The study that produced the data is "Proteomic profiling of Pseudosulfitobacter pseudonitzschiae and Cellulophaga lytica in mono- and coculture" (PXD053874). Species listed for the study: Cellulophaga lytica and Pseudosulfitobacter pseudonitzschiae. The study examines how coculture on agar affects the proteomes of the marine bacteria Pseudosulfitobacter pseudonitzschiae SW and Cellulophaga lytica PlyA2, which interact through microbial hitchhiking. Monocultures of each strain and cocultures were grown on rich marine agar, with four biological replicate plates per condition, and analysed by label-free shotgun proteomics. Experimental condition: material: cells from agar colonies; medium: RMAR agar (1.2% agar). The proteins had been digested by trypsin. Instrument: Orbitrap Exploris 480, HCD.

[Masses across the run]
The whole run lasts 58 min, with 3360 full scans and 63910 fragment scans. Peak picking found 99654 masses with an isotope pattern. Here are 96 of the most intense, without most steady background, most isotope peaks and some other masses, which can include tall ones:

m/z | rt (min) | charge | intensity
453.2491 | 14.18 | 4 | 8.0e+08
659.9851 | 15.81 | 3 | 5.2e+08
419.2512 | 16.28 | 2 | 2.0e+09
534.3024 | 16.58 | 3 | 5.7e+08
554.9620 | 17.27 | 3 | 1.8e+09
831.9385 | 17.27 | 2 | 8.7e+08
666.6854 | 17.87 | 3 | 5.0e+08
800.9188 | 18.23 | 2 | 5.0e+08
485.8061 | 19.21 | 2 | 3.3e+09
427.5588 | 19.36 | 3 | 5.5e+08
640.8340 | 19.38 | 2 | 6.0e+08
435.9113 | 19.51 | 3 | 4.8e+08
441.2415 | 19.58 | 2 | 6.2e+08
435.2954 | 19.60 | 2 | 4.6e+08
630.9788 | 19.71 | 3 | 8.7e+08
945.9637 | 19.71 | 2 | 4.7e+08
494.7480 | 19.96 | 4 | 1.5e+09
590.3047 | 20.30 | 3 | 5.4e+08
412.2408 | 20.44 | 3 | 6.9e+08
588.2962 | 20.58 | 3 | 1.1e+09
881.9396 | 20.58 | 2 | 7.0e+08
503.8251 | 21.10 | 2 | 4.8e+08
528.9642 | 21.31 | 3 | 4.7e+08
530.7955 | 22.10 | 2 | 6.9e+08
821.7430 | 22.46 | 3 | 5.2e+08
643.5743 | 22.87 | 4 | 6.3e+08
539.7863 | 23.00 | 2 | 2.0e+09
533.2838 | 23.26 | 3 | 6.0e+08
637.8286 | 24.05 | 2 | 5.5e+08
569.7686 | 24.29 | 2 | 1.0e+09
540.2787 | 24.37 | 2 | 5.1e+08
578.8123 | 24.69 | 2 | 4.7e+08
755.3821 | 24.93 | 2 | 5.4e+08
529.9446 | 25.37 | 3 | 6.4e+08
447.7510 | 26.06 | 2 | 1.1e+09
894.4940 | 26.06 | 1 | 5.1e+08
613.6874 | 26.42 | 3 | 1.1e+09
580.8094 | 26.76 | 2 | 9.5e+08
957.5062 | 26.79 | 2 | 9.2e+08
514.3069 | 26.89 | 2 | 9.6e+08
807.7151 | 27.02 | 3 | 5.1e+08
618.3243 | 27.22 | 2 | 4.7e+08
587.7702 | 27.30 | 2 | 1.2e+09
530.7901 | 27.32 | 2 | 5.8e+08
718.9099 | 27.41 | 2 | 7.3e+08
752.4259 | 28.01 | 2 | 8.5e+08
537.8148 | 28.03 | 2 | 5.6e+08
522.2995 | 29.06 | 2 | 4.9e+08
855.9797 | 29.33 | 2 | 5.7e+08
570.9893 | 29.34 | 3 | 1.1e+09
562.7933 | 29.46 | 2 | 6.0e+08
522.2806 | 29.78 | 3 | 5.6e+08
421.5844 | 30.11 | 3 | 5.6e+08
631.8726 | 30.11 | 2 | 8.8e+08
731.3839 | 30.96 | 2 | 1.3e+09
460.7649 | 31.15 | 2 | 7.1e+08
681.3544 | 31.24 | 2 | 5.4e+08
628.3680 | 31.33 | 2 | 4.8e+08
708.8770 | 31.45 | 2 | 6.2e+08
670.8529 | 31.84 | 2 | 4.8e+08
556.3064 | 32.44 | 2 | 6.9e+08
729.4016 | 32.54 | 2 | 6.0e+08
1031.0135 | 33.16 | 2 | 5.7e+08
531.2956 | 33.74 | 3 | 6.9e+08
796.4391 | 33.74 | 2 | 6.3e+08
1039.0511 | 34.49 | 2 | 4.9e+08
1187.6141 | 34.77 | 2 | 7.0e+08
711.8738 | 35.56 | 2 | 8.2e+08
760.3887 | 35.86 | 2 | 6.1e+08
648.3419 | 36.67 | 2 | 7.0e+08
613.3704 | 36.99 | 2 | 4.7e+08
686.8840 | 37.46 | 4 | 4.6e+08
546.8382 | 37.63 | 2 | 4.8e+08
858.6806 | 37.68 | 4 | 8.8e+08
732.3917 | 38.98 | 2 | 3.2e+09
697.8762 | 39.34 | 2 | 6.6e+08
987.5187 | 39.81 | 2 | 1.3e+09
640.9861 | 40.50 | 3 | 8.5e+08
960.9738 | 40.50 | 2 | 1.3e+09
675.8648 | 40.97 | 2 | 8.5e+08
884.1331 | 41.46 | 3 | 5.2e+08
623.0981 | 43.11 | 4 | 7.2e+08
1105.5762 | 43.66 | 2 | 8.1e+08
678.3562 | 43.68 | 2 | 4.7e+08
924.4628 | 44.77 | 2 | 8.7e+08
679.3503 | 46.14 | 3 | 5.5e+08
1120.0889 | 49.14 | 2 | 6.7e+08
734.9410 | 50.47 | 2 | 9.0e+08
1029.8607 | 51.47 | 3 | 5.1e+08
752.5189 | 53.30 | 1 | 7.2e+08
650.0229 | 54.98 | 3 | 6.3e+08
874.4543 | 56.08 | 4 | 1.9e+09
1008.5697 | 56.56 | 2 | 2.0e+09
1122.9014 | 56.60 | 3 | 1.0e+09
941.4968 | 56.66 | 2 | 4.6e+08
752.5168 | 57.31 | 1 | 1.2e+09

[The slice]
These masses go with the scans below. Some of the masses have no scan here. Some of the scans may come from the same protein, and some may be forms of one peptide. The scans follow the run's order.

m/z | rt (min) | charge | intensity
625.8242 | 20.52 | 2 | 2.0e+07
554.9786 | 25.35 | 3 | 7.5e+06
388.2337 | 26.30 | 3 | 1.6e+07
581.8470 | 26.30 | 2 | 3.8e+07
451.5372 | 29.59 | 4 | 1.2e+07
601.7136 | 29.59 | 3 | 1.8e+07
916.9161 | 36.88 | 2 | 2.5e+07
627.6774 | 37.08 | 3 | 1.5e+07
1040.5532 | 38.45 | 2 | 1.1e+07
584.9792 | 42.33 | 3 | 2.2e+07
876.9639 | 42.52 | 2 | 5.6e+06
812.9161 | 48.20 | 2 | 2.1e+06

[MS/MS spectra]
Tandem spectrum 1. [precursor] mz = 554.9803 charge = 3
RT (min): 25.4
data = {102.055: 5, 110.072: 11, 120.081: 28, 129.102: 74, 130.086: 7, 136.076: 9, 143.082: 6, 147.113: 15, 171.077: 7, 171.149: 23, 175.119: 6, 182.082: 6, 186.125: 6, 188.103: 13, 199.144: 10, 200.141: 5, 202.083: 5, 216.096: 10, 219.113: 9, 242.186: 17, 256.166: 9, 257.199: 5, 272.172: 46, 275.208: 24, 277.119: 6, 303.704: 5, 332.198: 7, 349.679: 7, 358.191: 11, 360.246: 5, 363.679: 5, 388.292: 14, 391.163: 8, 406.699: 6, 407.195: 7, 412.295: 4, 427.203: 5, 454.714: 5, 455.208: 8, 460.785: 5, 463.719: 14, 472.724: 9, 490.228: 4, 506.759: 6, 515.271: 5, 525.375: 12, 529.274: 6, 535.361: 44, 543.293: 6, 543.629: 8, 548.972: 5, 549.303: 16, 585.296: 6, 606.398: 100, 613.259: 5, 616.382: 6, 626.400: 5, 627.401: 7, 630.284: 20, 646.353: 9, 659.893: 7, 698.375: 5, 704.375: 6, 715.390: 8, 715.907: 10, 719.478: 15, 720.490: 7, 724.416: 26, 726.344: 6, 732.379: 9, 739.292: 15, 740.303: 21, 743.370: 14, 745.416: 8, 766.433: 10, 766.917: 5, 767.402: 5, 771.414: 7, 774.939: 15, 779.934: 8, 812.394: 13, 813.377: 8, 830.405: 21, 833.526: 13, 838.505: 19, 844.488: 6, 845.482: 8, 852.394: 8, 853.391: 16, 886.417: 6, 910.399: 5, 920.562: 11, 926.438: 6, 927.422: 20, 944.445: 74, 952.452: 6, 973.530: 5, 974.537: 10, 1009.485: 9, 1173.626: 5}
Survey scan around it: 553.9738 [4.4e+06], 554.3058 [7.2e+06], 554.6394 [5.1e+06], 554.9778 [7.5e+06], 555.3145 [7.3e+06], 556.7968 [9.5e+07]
Marked peaks: 102.055 imm(E), 120.081 imm(F), 129.102 y1-H2O, 130.086 y1-NH3, 147.113 y1, 188.103 a2, 202.083 int SN, 216.096 b2, 219.113 int AF, 242.186 int LK, 257.199 y2-H2O, 275.208 y2, 303.704 y5++, 332.198 int IAF, 360.246 y6++, 363.679 b6-NH3++, 388.292 y3, 406.699 b7-H2O++, 407.195 b7-NH3++, 460.785 y8++, 463.719 b8-H2O++, 472.724 b8++, 529.274 b9++, 535.361 y4, 548.972 p-H2O+++, 549.303 p-NH3+++, 606.398 y5, 613.259 b5-NH3, 630.284 b5, 659.893 y11++, 715.907 y12-NH3++, 719.478 y6, 724.416 y12++, 726.344 b6-NH3, 743.370 b6, 766.433 y13-NH3++, 774.939 y13++, 812.394 b7-H2O, 813.377 b7-NH3, 830.405 b7, 833.526 y7, 920.562 y8, 926.438 b8-H2O, 927.422 b8-NH3, 944.445 b8
Best hit: NTERELSNIAFLKK - near certain
Protein: Uncharacterized protein (Celly_2654, F0R9X6)

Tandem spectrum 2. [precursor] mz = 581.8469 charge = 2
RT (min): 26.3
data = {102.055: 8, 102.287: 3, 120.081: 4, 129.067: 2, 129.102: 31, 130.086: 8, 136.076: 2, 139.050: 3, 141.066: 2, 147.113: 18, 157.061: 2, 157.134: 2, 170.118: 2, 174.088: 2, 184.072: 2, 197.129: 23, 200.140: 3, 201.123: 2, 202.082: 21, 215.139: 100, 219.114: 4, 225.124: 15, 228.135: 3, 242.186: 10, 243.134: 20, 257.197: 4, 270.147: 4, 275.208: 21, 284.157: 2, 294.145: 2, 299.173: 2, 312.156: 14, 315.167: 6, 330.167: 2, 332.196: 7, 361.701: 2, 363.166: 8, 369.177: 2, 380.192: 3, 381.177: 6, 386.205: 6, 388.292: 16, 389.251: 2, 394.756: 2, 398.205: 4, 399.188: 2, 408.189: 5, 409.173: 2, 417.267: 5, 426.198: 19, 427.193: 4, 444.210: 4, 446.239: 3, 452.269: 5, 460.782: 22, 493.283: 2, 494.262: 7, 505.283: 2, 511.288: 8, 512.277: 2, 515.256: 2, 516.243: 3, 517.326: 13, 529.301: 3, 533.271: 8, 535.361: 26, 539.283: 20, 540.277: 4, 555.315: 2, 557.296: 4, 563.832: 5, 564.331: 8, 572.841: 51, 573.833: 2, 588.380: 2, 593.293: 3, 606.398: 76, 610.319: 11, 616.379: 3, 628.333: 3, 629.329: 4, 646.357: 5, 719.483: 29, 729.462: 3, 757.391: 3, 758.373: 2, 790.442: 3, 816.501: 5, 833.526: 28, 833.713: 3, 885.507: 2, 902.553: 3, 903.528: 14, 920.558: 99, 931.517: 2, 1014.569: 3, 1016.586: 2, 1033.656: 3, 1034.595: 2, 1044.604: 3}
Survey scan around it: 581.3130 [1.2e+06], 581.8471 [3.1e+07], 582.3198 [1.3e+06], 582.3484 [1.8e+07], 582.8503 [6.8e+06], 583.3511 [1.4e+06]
Against scan 1, this peptide measures about 500.24 Da lighter. The peaks in common include that scan's y2, y3, y4, y5, y6, y7, y8 and y8++. Moved by the same mass: that scan's b6 to 243.134 (b2 here), b7 to 330.167 (b3 here), b8 to 444.210 (b4 here).
Marked peaks: 102.055 a1, 120.081 imm(F), 129.102 y1-H2O, 130.086 y1-NH3, 147.113 y1, 174.088 int SN-CO, 184.072 int SN-H2O, 200.140 int NI-CO, 201.123 int LS, 202.082 int SN, 215.139 a2, 219.114 int AF, 225.124 b2-H2O, 228.135 int NI, 242.186 int LK, 243.134 b2, 257.197 y2-H2O, 275.208 y2, 299.173 int NIA, 312.156 b3-H2O, 315.167 int LSN, 330.167 b3, 332.196 int IAF, 386.205 int SNIA, 388.292 y3, 417.267 y7++, 426.198 b4-H2O, 444.210 b4, 446.239 int NIAF, 452.269 y8-NH3++, 460.782 y8++, 517.326 y9++, 529.301 a5, 535.361 y4, 539.283 b5-H2O, 557.296 b5, 572.841 p-H2O++, 606.398 y5, 610.319 b6-H2O, 628.333 b6, 719.483 y6, 757.391 b7-H2O, 758.373 b7-NH3, 816.501 y7-NH3, 833.526 y7, 902.553 y8-H2O, 903.528 y8-NH3, 920.558 y8, 1016.586 b9
Best hit: ELSNIAFLKK - near certain
Protein: Uncharacterized protein (Celly_2654, F0R9X6)

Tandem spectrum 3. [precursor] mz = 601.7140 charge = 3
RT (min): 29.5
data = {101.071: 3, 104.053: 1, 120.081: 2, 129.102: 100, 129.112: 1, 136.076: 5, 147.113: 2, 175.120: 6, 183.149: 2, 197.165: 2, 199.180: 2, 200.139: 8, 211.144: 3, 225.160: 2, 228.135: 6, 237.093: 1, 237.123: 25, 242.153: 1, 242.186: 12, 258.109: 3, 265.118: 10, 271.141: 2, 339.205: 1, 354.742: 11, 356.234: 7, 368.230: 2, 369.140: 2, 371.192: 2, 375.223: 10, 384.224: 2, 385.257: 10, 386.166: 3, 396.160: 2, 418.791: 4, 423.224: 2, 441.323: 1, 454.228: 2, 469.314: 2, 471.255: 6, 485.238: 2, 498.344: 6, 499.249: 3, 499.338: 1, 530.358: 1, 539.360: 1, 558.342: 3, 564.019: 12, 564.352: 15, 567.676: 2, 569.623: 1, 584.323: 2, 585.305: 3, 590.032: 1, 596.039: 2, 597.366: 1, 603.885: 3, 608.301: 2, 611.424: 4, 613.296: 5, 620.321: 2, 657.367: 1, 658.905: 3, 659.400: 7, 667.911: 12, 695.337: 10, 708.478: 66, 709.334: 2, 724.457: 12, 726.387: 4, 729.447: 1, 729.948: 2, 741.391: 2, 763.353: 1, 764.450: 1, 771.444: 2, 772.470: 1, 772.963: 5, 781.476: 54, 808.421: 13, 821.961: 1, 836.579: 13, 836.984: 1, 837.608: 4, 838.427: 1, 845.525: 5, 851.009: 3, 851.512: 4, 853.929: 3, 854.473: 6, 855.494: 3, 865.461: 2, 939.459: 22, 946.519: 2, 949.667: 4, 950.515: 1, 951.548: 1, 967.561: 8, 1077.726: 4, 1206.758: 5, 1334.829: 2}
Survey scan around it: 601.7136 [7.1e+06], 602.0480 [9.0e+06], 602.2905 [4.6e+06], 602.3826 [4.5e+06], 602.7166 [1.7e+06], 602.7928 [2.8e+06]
Marked peaks: 101.071 imm(Q), 175.120 y1, 183.149 int PL-CO, 200.139 int NI-CO, 211.144 int PL, 225.160 b2-NH3, 228.135 int NI, 242.186 b2, 258.109 int QE, 339.205 b3-NH3, 354.742 y6++, 356.234 b3, 368.230 y3-NH3, 371.192 int IQE, 385.257 y3, 386.166 int QEQ, 418.791 y7++, 441.323 a4, 469.314 b4, 485.238 int NIQE, 498.344 y4, 499.249 int IQEQ, 539.360 y9++, 564.019 y14+++, 564.352 y14+++ isotope, 596.039 p-NH3+++, 597.366 b5, 603.885 y10++, 611.424 y5, 658.905 y11-H2O++, 659.400 y11-NH3++, 667.911 y11++, 708.478 y6, 724.457 y12++, 772.470 y13-H2O++, 772.963 y13-NH3++, 781.476 y13++, 836.579 y7, 845.525 y14++, 854.473 b7, 949.667 y8, 967.561 b8, 1077.726 y9, 1206.758 y10, 1334.829 y11
Best hit: LKNIQEQIKPLLPLR - near certain
Protein: Uncharacterized protein (Celly_2654, F0R9X6)

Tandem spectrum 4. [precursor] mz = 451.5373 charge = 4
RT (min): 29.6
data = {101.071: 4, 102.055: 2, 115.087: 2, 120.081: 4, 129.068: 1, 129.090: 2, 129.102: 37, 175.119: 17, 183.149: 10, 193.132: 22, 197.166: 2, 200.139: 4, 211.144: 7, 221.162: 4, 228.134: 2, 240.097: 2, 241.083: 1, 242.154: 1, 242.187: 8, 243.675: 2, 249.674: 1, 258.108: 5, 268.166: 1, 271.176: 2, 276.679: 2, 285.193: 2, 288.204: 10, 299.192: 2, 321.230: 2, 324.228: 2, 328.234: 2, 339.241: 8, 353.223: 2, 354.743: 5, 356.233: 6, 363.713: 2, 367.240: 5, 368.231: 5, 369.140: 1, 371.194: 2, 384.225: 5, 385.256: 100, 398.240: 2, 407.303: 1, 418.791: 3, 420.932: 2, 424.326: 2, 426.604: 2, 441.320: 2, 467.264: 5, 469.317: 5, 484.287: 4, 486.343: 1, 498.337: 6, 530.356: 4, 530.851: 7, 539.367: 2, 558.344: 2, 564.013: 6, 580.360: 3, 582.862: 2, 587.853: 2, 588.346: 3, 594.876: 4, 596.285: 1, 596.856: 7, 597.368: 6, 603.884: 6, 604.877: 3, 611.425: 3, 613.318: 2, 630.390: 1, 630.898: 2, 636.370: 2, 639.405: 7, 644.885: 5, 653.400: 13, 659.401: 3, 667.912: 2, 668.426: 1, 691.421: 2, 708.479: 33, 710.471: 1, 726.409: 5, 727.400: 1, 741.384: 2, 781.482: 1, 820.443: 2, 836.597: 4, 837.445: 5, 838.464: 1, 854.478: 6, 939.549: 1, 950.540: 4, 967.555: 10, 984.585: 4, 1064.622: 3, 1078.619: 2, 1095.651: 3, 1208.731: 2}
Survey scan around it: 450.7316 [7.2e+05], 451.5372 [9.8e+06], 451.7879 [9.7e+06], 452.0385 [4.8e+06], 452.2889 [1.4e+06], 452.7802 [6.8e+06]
Same neutral mass as scan 3, in a different charge state and at about the same time. Shared peaks include scan 3's y6, y6++, y7++, y9++, y10++, y11++, y13++ and y14+++.
Marked peaks: 101.071 imm(Q), 102.055 imm(E), 175.119 y1, 183.149 int PL-CO, 193.132 y3++, 200.139 int NI-CO, 211.144 int PL, 228.134 int NI, 240.097 int QE-H2O, 242.187 b2, 249.674 y4++, 258.108 int QE, 271.176 y2-NH3, 288.204 y2, 299.192 b5++, 324.228 int PLL, 328.234 a3, 339.241 int IKP, 354.743 y6++, 356.233 b3, 363.713 b6++, 368.231 y3-NH3, 371.194 int IQE, 385.256 y3, 398.240 b10+++, 418.791 y7++, 441.320 a4, 469.317 b4, 484.287 b8++, 498.337 y4, 530.851 y9-NH3++, 539.367 y9++, 564.013 y14+++, 587.853 b10-H2O++, 588.346 b10-NH3++, 594.876 y10-H2O++, 596.856 b10++, 597.368 b5, 603.884 y10++, 611.425 y5, 644.885 b11-NH3++, 653.400 b11++, 659.401 y11-NH3++, 667.912 y11++, 708.479 y6, 726.409 b6, 781.482 y13++, 837.445 b7-NH3, 854.478 b7, 950.540 b8-NH3, 967.555 b8, 1078.619 b9-NH3, 1095.651 b9
Best hit: LKNIQEQIKPLLPLR - near certain
Protein: Uncharacterized protein (Celly_2654, F0R9X6)

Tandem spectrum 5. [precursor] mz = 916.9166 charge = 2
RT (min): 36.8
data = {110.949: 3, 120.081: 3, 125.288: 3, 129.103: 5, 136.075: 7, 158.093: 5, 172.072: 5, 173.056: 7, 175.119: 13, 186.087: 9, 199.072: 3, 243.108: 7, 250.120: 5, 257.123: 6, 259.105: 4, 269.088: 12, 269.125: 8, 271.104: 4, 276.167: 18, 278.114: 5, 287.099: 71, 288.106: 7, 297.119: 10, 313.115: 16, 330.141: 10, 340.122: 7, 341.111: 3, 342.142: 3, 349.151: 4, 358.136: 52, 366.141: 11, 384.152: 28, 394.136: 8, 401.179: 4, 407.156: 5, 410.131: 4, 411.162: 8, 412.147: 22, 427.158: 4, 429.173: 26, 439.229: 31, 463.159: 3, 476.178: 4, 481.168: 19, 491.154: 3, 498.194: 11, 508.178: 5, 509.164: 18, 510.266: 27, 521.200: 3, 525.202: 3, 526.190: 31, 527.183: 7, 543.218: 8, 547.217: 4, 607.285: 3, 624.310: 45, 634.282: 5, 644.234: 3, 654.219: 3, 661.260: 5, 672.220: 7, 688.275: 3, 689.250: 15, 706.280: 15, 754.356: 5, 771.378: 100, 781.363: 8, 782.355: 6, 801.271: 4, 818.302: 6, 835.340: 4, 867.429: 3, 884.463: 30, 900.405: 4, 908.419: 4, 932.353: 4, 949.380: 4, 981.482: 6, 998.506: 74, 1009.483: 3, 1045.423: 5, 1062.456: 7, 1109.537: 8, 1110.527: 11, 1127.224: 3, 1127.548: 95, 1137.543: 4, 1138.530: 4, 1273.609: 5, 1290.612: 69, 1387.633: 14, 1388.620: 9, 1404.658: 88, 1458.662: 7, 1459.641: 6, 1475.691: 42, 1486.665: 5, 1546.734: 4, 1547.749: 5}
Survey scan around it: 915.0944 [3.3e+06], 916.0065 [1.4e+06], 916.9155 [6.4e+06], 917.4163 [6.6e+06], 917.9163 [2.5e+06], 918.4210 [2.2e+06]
Marked peaks: 120.081 imm(F), 136.075 imm(Y), 158.093 y1-NH3, 172.072 int GN, 173.056 b2, 175.119 y1, 186.087 int NA, 243.108 int GNA, 250.120 int NY-CO, 257.123 int NAA, 259.105 a3, 269.088 b3-H2O, 276.167 y2, 278.114 int NY, 287.099 b3, 330.141 a4, 340.122 b4-H2O, 341.111 b4-NH3, 349.151 int ANY, 358.136 b4, 401.179 a5, 407.156 int NYE, 411.162 b5-H2O, 412.147 b5-NH3, 429.173 b5, 439.229 y3, 510.266 y4, 521.200 int NYEN, 525.202 b6-H2O, 526.190 b6-NH3, 543.218 b6, 607.285 y5-NH3, 624.310 y5, 688.275 b7-H2O, 689.250 b7-NH3, 706.280 b7, 754.356 y6-NH3, 771.378 y6, 818.302 b8-NH3, 867.429 y7-NH3, 884.463 y7, 981.482 y8-NH3, 998.506 y8, 1045.423 b10-NH3, 1062.456 b10, 1109.537 y9-H2O, 1110.527 y9-NH3, 1127.548 y9, 1290.612 y10, 1387.633 y11-NH3, 1404.658 y11, 1458.662 y12-NH3, 1475.691 y12, 1546.734 y13, 1547.749 y13 isotope
Best hit: DGNAANYENIFNAYTR - near certain
Protein: Uncharacterized protein (Celly_2654, F0R9X6)

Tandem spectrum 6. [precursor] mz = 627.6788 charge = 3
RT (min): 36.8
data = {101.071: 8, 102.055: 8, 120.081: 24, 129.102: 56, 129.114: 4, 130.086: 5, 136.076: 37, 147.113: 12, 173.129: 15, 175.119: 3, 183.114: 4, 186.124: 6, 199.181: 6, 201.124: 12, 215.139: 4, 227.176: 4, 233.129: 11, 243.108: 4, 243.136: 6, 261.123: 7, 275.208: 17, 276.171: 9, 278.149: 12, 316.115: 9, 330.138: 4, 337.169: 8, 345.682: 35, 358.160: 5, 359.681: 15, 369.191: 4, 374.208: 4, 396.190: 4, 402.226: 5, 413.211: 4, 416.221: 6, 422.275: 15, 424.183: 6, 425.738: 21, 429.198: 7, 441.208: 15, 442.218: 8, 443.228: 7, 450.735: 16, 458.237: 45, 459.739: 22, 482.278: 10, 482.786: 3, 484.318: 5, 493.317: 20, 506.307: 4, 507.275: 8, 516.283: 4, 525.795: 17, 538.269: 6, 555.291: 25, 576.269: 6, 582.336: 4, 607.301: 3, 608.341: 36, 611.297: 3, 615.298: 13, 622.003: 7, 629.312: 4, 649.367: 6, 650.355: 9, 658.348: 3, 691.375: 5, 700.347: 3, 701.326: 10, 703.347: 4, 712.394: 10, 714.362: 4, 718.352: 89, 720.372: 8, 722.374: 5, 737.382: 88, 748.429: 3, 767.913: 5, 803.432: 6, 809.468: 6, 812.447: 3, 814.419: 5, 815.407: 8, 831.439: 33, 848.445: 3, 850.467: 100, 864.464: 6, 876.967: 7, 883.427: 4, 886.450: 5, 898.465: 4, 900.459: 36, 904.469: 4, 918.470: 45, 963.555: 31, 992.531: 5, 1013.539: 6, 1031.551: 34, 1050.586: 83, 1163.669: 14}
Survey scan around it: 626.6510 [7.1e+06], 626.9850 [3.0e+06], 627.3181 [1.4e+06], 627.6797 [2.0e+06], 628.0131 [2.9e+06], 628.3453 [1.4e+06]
Marked peaks: 101.071 imm(Q), 102.055 imm(E), 120.081 imm(F), 129.102 y1-H2O, 130.086 y1-NH3, 136.076 imm(Y), 147.113 y1, 173.129 int IS-CO, 183.114 int IS-H2O, 199.181 int LL-CO, 201.124 int IS, 215.139 int LE-CO, 227.176 int LL, 233.129 int PY-CO, 243.108 int NQ, 243.136 int LE, 261.123 int PY, 275.208 y2, 276.171 int FK, 278.149 b5++, 316.115 int EDA, 358.160 int LED, 359.681 b6++, 369.191 y6++, 374.208 int PYI, 416.221 b7++, 422.275 y3, 425.738 y7++, 429.198 int LEDA, 441.208 b4-NH3, 450.735 b8-H2O++, 458.237 b4, 459.739 b8++, 482.278 y8++, 493.317 y4, 507.275 b9-H2O++, 516.283 b9++, 525.795 y9++, 538.269 b5-NH3, 555.291 b5, 582.336 y10++, 608.341 y5, 622.003 p-NH3+++, 700.347 b6-H2O, 701.326 b6-NH3, 712.394 y12++, 718.352 b6, 737.382 y6, 767.913 y13-NH3++, 814.419 b7-NH3, 831.439 b7, 850.467 y7, 876.967 y15++, 900.459 b8-H2O, 918.470 b8, 963.555 y8, 1013.539 b9-H2O, 1031.551 b9, 1050.586 y9, 1163.669 y10
Best hit: KSNQPYISLLEDAFKK - near certain
Protein: Uncharacterized protein (Celly_2654, F0R9X6)

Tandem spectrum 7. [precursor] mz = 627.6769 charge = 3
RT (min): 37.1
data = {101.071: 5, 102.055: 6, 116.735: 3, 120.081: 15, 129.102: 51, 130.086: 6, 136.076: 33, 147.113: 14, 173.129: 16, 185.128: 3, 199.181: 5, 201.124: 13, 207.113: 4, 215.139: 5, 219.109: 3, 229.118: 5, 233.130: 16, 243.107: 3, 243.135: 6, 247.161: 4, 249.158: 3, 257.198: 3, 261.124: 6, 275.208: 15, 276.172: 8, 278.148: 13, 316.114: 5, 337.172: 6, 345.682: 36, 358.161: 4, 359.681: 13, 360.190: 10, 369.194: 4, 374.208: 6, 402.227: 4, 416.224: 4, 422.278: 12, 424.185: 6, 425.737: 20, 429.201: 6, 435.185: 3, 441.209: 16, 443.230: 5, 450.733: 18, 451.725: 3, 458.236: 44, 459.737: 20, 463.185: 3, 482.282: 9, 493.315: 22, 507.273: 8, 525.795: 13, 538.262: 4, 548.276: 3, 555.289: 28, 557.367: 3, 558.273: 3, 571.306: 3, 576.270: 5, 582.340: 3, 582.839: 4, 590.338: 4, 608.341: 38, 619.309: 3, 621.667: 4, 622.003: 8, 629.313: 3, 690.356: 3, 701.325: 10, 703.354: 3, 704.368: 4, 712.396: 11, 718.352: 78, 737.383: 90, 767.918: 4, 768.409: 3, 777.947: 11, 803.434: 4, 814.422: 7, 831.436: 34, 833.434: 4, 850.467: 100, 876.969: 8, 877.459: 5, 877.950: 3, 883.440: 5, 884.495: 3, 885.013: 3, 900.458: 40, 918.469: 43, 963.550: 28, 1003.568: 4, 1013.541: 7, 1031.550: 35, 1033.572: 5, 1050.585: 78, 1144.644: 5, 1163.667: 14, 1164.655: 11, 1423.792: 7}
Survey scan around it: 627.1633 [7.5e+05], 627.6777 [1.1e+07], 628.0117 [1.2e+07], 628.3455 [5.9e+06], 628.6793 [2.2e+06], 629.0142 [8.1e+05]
The same precursor as scan 6 and at about the same time. The peaks in common include scan 6's y8, y8++, y9, y9++, y10, y10++, y12++ and y15++.
Marked peaks: 101.071 imm(Q), 102.055 imm(E), 120.081 imm(F), 129.102 y1-H2O, 130.086 y1-NH3, 136.076 imm(Y), 147.113 y1, 173.129 int IS-CO, 201.124 int IS, 215.139 int LE-CO, 233.130 int PY-CO, 243.107 int NQ, 243.135 int LE, 247.161 y4++, 257.198 y2-H2O, 261.124 int PY, 275.208 y2, 276.172 int FK, 278.148 b5++, 316.114 int EDA, 358.161 int LED, 359.681 b6++, 360.190 y6-H2O++, 369.194 y6++, 374.208 int PYI, 416.224 b7++, 422.278 y3, 425.737 y7++, 429.201 int LEDA, 441.209 b4-NH3, 450.733 b8-H2O++, 458.236 b4, 459.737 b8++, 463.185 int EDAF, 482.282 y8++, 493.315 y4, 507.273 b9-H2O++, 525.795 y9++, 538.262 b5-NH3, 555.289 b5, 582.340 y10++, 582.839 y10++ isotope, 608.341 y5, 621.667 p-H2O+++, 622.003 p-NH3+++, 690.356 a6, 701.325 b6-NH3, 712.396 y12++, 718.352 b6, 737.383 y6, 767.918 y13-NH3++, 831.436 b7, 850.467 y7, 876.969 y15++, 900.458 b8-H2O, 918.469 b8, 963.550 y8, 1013.541 b9-H2O, 1031.550 b9, 1050.585 y9, 1144.644 b10, 1163.667 y10, 1423.792 y12
Best hit: KSNQPYISLLEDAFKK - near certain
Protein: Uncharacterized protein (Celly_2654, F0R9X6)

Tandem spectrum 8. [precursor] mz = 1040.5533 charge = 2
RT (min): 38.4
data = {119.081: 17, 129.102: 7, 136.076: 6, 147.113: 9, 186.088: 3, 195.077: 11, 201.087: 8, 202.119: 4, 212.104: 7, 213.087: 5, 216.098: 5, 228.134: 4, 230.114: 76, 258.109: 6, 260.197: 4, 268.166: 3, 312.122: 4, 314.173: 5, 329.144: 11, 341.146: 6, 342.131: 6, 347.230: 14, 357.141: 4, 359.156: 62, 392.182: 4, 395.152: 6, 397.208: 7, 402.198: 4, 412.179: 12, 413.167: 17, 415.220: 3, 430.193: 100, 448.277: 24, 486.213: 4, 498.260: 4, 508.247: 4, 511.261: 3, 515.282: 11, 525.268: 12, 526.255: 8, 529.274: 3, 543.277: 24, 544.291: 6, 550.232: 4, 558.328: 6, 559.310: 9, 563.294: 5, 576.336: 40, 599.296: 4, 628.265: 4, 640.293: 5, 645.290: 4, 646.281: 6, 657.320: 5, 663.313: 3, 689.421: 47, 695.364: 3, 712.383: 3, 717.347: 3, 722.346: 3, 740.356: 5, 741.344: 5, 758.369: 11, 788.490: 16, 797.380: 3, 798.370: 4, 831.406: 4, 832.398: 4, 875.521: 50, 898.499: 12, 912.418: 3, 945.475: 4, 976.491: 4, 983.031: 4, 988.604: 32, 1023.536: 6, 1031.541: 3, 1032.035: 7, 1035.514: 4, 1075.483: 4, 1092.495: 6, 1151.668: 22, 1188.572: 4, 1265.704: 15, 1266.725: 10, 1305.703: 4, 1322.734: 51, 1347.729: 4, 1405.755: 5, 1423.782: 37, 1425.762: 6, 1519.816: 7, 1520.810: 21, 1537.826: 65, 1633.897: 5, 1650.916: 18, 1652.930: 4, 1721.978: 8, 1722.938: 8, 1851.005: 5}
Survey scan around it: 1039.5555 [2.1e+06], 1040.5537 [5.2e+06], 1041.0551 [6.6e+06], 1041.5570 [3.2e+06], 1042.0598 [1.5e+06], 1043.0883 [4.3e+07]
Marked peaks: 129.102 y1-H2O, 136.076 imm(Y), 147.113 y1, 201.087 int EA, 202.119 a2, 212.104 b2-H2O, 213.087 b2-NH3, 216.098 int NT, 228.134 int IN, 230.114 b2, 258.109 int QE, 260.197 y2, 314.173 int EAI, 329.144 int QEA, 341.146 b3-H2O, 342.131 b3-NH3, 347.230 y3, 359.156 b3, 402.198 a4, 412.179 b4-H2O, 413.167 b4-NH3, 430.193 b4, 448.277 y4, 515.282 a5, 525.268 b5-H2O, 526.255 b5-NH3, 543.277 b5, 558.328 y5-H2O, 559.310 y5-NH3, 576.336 y5, 640.293 b6-NH3, 657.320 b6, 689.421 y6, 740.356 b7-H2O, 741.344 b7-NH3, 758.369 b7, 788.490 y7, 797.380 b8-H2O, 798.370 b8-NH3, 875.521 y8, 988.604 y9, 1031.541 p-H2O++, 1032.035 p-NH3++, 1092.495 b10, 1151.668 y10, 1265.704 y11, 1305.703 y12-NH3, 1322.734 y12, 1423.782 y13, 1519.816 y14-H2O, 1520.810 y14-NH3, 1537.826 y14, 1650.916 y15
Best hit: TQEAINTGNYLSVIQTSIK - near certain
Protein: Uncharacterized protein (Celly_2654, F0R9X6)

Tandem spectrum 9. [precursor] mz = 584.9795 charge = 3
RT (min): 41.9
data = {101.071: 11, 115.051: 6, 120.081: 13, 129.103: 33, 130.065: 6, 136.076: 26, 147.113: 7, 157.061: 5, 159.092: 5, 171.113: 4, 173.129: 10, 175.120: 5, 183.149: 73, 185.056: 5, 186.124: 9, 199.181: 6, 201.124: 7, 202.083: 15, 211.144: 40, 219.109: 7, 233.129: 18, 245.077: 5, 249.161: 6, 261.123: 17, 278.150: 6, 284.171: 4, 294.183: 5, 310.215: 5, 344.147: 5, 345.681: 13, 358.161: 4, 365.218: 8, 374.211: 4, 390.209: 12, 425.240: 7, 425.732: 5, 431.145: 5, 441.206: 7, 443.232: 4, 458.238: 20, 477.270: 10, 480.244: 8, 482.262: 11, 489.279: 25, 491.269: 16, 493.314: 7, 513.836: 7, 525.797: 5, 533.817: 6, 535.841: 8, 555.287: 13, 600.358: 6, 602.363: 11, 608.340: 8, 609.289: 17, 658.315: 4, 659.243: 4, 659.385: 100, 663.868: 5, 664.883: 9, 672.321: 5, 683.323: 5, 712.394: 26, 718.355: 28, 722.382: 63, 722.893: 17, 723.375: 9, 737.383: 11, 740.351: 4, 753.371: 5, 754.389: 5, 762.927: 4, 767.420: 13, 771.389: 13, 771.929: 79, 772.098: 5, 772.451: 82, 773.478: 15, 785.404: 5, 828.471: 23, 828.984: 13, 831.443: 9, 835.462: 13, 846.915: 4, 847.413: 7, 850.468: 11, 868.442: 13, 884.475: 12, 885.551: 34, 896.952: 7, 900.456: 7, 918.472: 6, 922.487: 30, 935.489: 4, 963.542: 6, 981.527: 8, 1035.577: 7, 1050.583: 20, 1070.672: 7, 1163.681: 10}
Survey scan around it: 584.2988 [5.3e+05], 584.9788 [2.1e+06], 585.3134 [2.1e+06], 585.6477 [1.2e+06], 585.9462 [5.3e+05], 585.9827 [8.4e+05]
Relative to scan 7, this peptide measures about 128.09 Da lighter. The peaks in common include scan 7's b4, b5, b5++, b6, b7, b8 and y1. Moved by the same mass: that scan's y3 to 294.183 (y2 here), y4 to 365.218 (y3 here), y5 to 480.244 (y4 here), y6 to 609.289 (y5 here), y7 to 722.382 (y6 here).
Marked peaks: 101.071 imm(Q), 120.081 imm(F), 129.103 y1-H2O, 136.076 imm(Y), 147.113 y1, 278.150 b5++, 294.183 y2, 358.161 int LED, 365.218 y3, 374.211 int PYI, 441.206 b4-NH3, 458.238 b4, 477.270 int YISL, 480.244 y4, 555.287 b5, 609.289 y5, 718.355 b6, 722.382 y6, 831.443 b7, 835.462 y7, 900.456 b8-H2O, 918.472 b8, 922.487 y8, 1035.577 y9
Best hit: KSNQPYISLLEDAFK - near certain
Protein: Uncharacterized protein (Celly_2654, F0R9X6)

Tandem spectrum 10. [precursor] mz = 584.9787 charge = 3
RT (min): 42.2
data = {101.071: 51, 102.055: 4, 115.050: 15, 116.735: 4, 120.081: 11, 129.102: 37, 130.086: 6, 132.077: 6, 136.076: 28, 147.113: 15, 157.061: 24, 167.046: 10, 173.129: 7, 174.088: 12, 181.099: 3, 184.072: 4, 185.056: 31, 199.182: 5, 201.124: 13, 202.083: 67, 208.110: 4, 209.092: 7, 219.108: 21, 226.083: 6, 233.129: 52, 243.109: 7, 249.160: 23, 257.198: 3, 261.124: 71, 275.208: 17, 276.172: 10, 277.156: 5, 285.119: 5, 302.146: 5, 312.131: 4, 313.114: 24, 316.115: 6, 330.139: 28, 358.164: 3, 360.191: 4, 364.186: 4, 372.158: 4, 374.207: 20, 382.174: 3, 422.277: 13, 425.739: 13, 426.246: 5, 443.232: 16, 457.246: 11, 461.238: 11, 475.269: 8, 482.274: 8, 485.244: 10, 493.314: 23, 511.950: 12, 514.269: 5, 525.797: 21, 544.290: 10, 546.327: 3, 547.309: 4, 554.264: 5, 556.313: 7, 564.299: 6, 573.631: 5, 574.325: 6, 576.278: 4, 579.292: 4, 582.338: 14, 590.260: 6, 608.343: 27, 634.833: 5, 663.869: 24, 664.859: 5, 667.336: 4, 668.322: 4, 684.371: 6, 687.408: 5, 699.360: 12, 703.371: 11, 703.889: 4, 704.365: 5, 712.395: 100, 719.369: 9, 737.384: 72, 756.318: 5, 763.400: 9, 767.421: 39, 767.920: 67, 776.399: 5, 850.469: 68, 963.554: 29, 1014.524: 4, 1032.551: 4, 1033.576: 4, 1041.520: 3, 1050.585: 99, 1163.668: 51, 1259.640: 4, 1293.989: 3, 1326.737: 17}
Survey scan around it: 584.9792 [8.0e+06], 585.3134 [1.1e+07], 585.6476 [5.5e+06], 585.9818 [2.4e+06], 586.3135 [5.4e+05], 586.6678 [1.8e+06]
Relative to scan 7, this peptide measures about 128.09 Da lighter. Recurring here: that scan's y7++, y8, y8++, y9, y9++, y10, y10++ and y12++. Shifted by that mass: that scan's b4 to 330.139 (b3 here), b6 to 590.260 (b5 here).
Marked peaks: 101.071 imm(Q), 102.055 imm(E), 120.081 imm(F), 129.102 y1-H2O, 130.086 y1-NH3, 136.076 imm(Y), 147.113 y1, 173.129 int IS-CO, 174.088 a2, 184.072 b2-H2O, 185.056 b2-NH3, 201.124 int IS, 202.083 b2, 233.129 int PY-CO, 243.109 int NQ, 249.160 int YI-CO, 257.198 y2-H2O, 261.124 int PY, 275.208 y2, 276.172 int FK, 277.156 int YI, 302.146 a3, 312.131 b3-H2O, 313.114 b3-NH3, 316.115 int EDA, 330.139 b3, 358.164 int LED, 360.191 y6-H2O++, 364.186 int YIS, 374.207 int PYI, 422.277 y3, 425.739 y7++, 461.238 int PYIS, 475.269 y12+++, 482.274 y8++, 493.314 y4, 525.797 y9++, 574.325 int PYISL, 582.338 y10++, 590.260 b5, 608.343 y5, 663.869 y11++, 687.408 int PYISLL, 703.889 y12-NH3++, 712.395 y12++, 719.369 y6-H2O, 737.384 y6, 767.421 y13-H2O++, 767.920 y13-NH3++, 850.469 y7, 963.554 y8, 1050.585 y9, 1163.668 y10, 1326.737 y11
Best hit: SNQPYISLLEDAFKK - near certain
Protein: Uncharacterized protein (Celly_2654, F0R9X6)

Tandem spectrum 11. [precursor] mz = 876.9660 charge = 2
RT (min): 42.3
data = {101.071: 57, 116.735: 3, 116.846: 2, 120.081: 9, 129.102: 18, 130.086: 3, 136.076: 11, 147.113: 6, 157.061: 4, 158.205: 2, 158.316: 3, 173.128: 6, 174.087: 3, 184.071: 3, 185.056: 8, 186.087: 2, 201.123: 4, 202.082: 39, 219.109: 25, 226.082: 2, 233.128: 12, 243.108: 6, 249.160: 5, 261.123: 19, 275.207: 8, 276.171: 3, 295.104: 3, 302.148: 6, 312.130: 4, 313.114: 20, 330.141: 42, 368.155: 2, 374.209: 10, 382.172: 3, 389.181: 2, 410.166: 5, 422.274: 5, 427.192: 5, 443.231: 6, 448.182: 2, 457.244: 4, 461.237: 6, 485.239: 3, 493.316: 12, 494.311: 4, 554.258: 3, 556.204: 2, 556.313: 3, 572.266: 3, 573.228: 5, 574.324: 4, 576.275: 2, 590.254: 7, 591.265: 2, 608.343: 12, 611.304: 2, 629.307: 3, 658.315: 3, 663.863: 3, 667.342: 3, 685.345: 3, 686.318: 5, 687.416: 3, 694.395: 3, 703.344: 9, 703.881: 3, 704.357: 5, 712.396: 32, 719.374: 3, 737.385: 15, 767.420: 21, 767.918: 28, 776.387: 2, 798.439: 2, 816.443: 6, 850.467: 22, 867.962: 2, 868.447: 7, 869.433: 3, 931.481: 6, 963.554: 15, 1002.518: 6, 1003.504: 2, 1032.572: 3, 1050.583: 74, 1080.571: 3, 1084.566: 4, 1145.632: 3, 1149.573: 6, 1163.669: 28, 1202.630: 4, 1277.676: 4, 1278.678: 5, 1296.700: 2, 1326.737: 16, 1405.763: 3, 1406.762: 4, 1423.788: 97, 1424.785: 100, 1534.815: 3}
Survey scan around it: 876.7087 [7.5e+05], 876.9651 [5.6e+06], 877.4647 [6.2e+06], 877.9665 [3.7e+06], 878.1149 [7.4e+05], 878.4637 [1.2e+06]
Same neutral mass as scan 10, at another charge and at about the same time. Recurring here: scan 10's y6, y7, y8, y9, y10, y11, y11++ and y12++.
Marked peaks: 101.071 imm(Q), 120.081 imm(F), 129.102 y1-H2O, 130.086 y1-NH3, 136.076 imm(Y), 147.113 y1, 173.128 int IS-CO, 174.087 a2, 184.071 b2-H2O, 185.056 b2-NH3, 201.123 int IS, 202.082 b2, 233.128 int PY-CO, 243.108 int NQ, 261.123 int PY, 275.207 y2, 276.171 int FK, 302.148 a3, 312.130 b3-H2O, 313.114 b3-NH3, 330.141 b3, 374.209 int PYI, 389.181 int QPY, 410.166 b4-NH3, 422.274 y3, 427.192 b4, 461.237 int PYIS, 493.316 y4, 573.228 b5-NH3, 574.324 int PYISL, 590.254 b5, 608.343 y5, 663.863 y11++, 686.318 b6-NH3, 703.344 b6, 703.881 y12-NH3++, 712.396 y12++, 719.374 y6-H2O, 737.385 y6, 767.420 y13-H2O++, 767.918 y13-NH3++, 850.467 y7, 867.962 p-H2O++, 868.447 p-NH3++, 963.554 y8, 1032.572 y9-H2O, 1050.583 y9, 1163.669 y10, 1326.737 y11, 1405.763 y12-H2O, 1406.762 y12-NH3, 1423.788 y12, 1424.785 y12 isotope, 1534.815 y13-NH3
Best hit: SNQPYISLLEDAFKK - near certain
Protein: Uncharacterized protein (Celly_2654, F0R9X6)

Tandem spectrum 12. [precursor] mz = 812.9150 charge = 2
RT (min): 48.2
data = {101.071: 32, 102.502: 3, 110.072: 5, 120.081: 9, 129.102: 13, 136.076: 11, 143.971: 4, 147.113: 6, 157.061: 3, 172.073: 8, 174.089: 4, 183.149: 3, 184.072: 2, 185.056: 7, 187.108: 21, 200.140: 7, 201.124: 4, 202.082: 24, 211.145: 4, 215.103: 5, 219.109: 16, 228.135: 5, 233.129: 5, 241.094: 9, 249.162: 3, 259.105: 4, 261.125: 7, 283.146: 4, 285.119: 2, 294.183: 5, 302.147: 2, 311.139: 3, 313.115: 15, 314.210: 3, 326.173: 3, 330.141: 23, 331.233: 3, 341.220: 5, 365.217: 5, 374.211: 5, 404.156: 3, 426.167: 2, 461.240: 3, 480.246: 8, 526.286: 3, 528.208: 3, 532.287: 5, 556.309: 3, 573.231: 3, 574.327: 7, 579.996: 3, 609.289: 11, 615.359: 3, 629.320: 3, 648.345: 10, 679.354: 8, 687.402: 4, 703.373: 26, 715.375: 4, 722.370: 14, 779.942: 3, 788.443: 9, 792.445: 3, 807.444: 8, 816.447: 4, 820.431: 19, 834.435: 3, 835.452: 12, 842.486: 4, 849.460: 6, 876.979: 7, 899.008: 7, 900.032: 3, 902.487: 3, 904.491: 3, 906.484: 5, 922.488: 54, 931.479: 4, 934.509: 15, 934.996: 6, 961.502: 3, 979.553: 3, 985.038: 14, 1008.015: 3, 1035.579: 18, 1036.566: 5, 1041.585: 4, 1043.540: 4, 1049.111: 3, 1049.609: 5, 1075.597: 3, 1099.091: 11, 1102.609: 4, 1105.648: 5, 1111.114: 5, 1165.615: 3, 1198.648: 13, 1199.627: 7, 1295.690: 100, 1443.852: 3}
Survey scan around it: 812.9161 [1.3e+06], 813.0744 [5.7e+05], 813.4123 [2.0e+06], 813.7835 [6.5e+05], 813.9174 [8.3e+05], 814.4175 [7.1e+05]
Compared with scan 10, this peptide measures about 128.10 Da lighter. The peaks in common include scan 10's b2, b3 and y1. Moved by the same mass: scan 10's y3 to 294.183 (y2 here), y4 to 365.217 (y3 here), y5 to 480.246 (y4 here), y6 to 609.289 (y5 here), y7 to 722.370 (y6 here).
Marked peaks: 101.071 imm(Q), 120.081 imm(F), 129.102 y1-H2O, 136.076 imm(Y), 147.113 y1, 174.089 a2, 184.072 b2-H2O, 185.056 b2-NH3, 201.124 int IS, 202.082 b2, 233.129 int PY-CO, 261.125 int PY, 294.183 y2, 302.147 a3, 313.115 b3-NH3, 314.210 int ISL, 330.141 b3, 365.217 y3, 461.240 int PYIS, 480.246 y4, 573.231 b5-NH3, 574.327 int PYISL, 609.289 y5, 648.345 y11++, 703.373 y12-H2O++, 722.370 y6, 835.452 y7, 922.488 y8, 1035.579 y9, 1198.648 y10, 1295.690 y11
Best hit: SNQPYISLLEDAFK - near certain
Protein: Uncharacterized protein (Celly_2654, F0R9X6)

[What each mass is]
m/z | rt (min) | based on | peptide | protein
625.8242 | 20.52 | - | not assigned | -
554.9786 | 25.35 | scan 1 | NTERELSNIAFLKK | Uncharacterized protein (F0R9X6)
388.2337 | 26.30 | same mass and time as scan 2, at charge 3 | ELSNIAFLKK | Uncharacterized protein (F0R9X6)
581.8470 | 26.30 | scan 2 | ELSNIAFLKK | Uncharacterized protein (F0R9X6)
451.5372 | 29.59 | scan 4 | LKNIQEQIKPLLPLR | Uncharacterized protein (F0R9X6)
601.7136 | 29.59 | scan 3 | LKNIQEQIKPLLPLR | Uncharacterized protein (F0R9X6)
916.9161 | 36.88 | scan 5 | DGNAANYENIFNAYTR | Uncharacterized protein (F0R9X6)
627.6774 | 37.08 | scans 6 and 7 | KSNQPYISLLEDAFKK | Uncharacterized protein (F0R9X6)
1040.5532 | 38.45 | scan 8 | TQEAINTGNYLSVIQTSIK | Uncharacterized protein (F0R9X6)
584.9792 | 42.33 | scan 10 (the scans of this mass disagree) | SNQPYISLLEDAFKK | Uncharacterized protein (F0R9X6)
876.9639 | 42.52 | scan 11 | SNQPYISLLEDAFKK | Uncharacterized protein (F0R9X6)
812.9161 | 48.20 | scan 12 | SNQPYISLLEDAFK | Uncharacterized protein (F0R9X6)

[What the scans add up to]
- Scans 1, 2, 3, 4, 5, 6, 7, 8, 9, 10, 11 and 12: 9 peptides of Uncharacterized protein (Celly_2654, F0R9X6). These scans cover residues 41-59 and 68-128 of its 412 residues.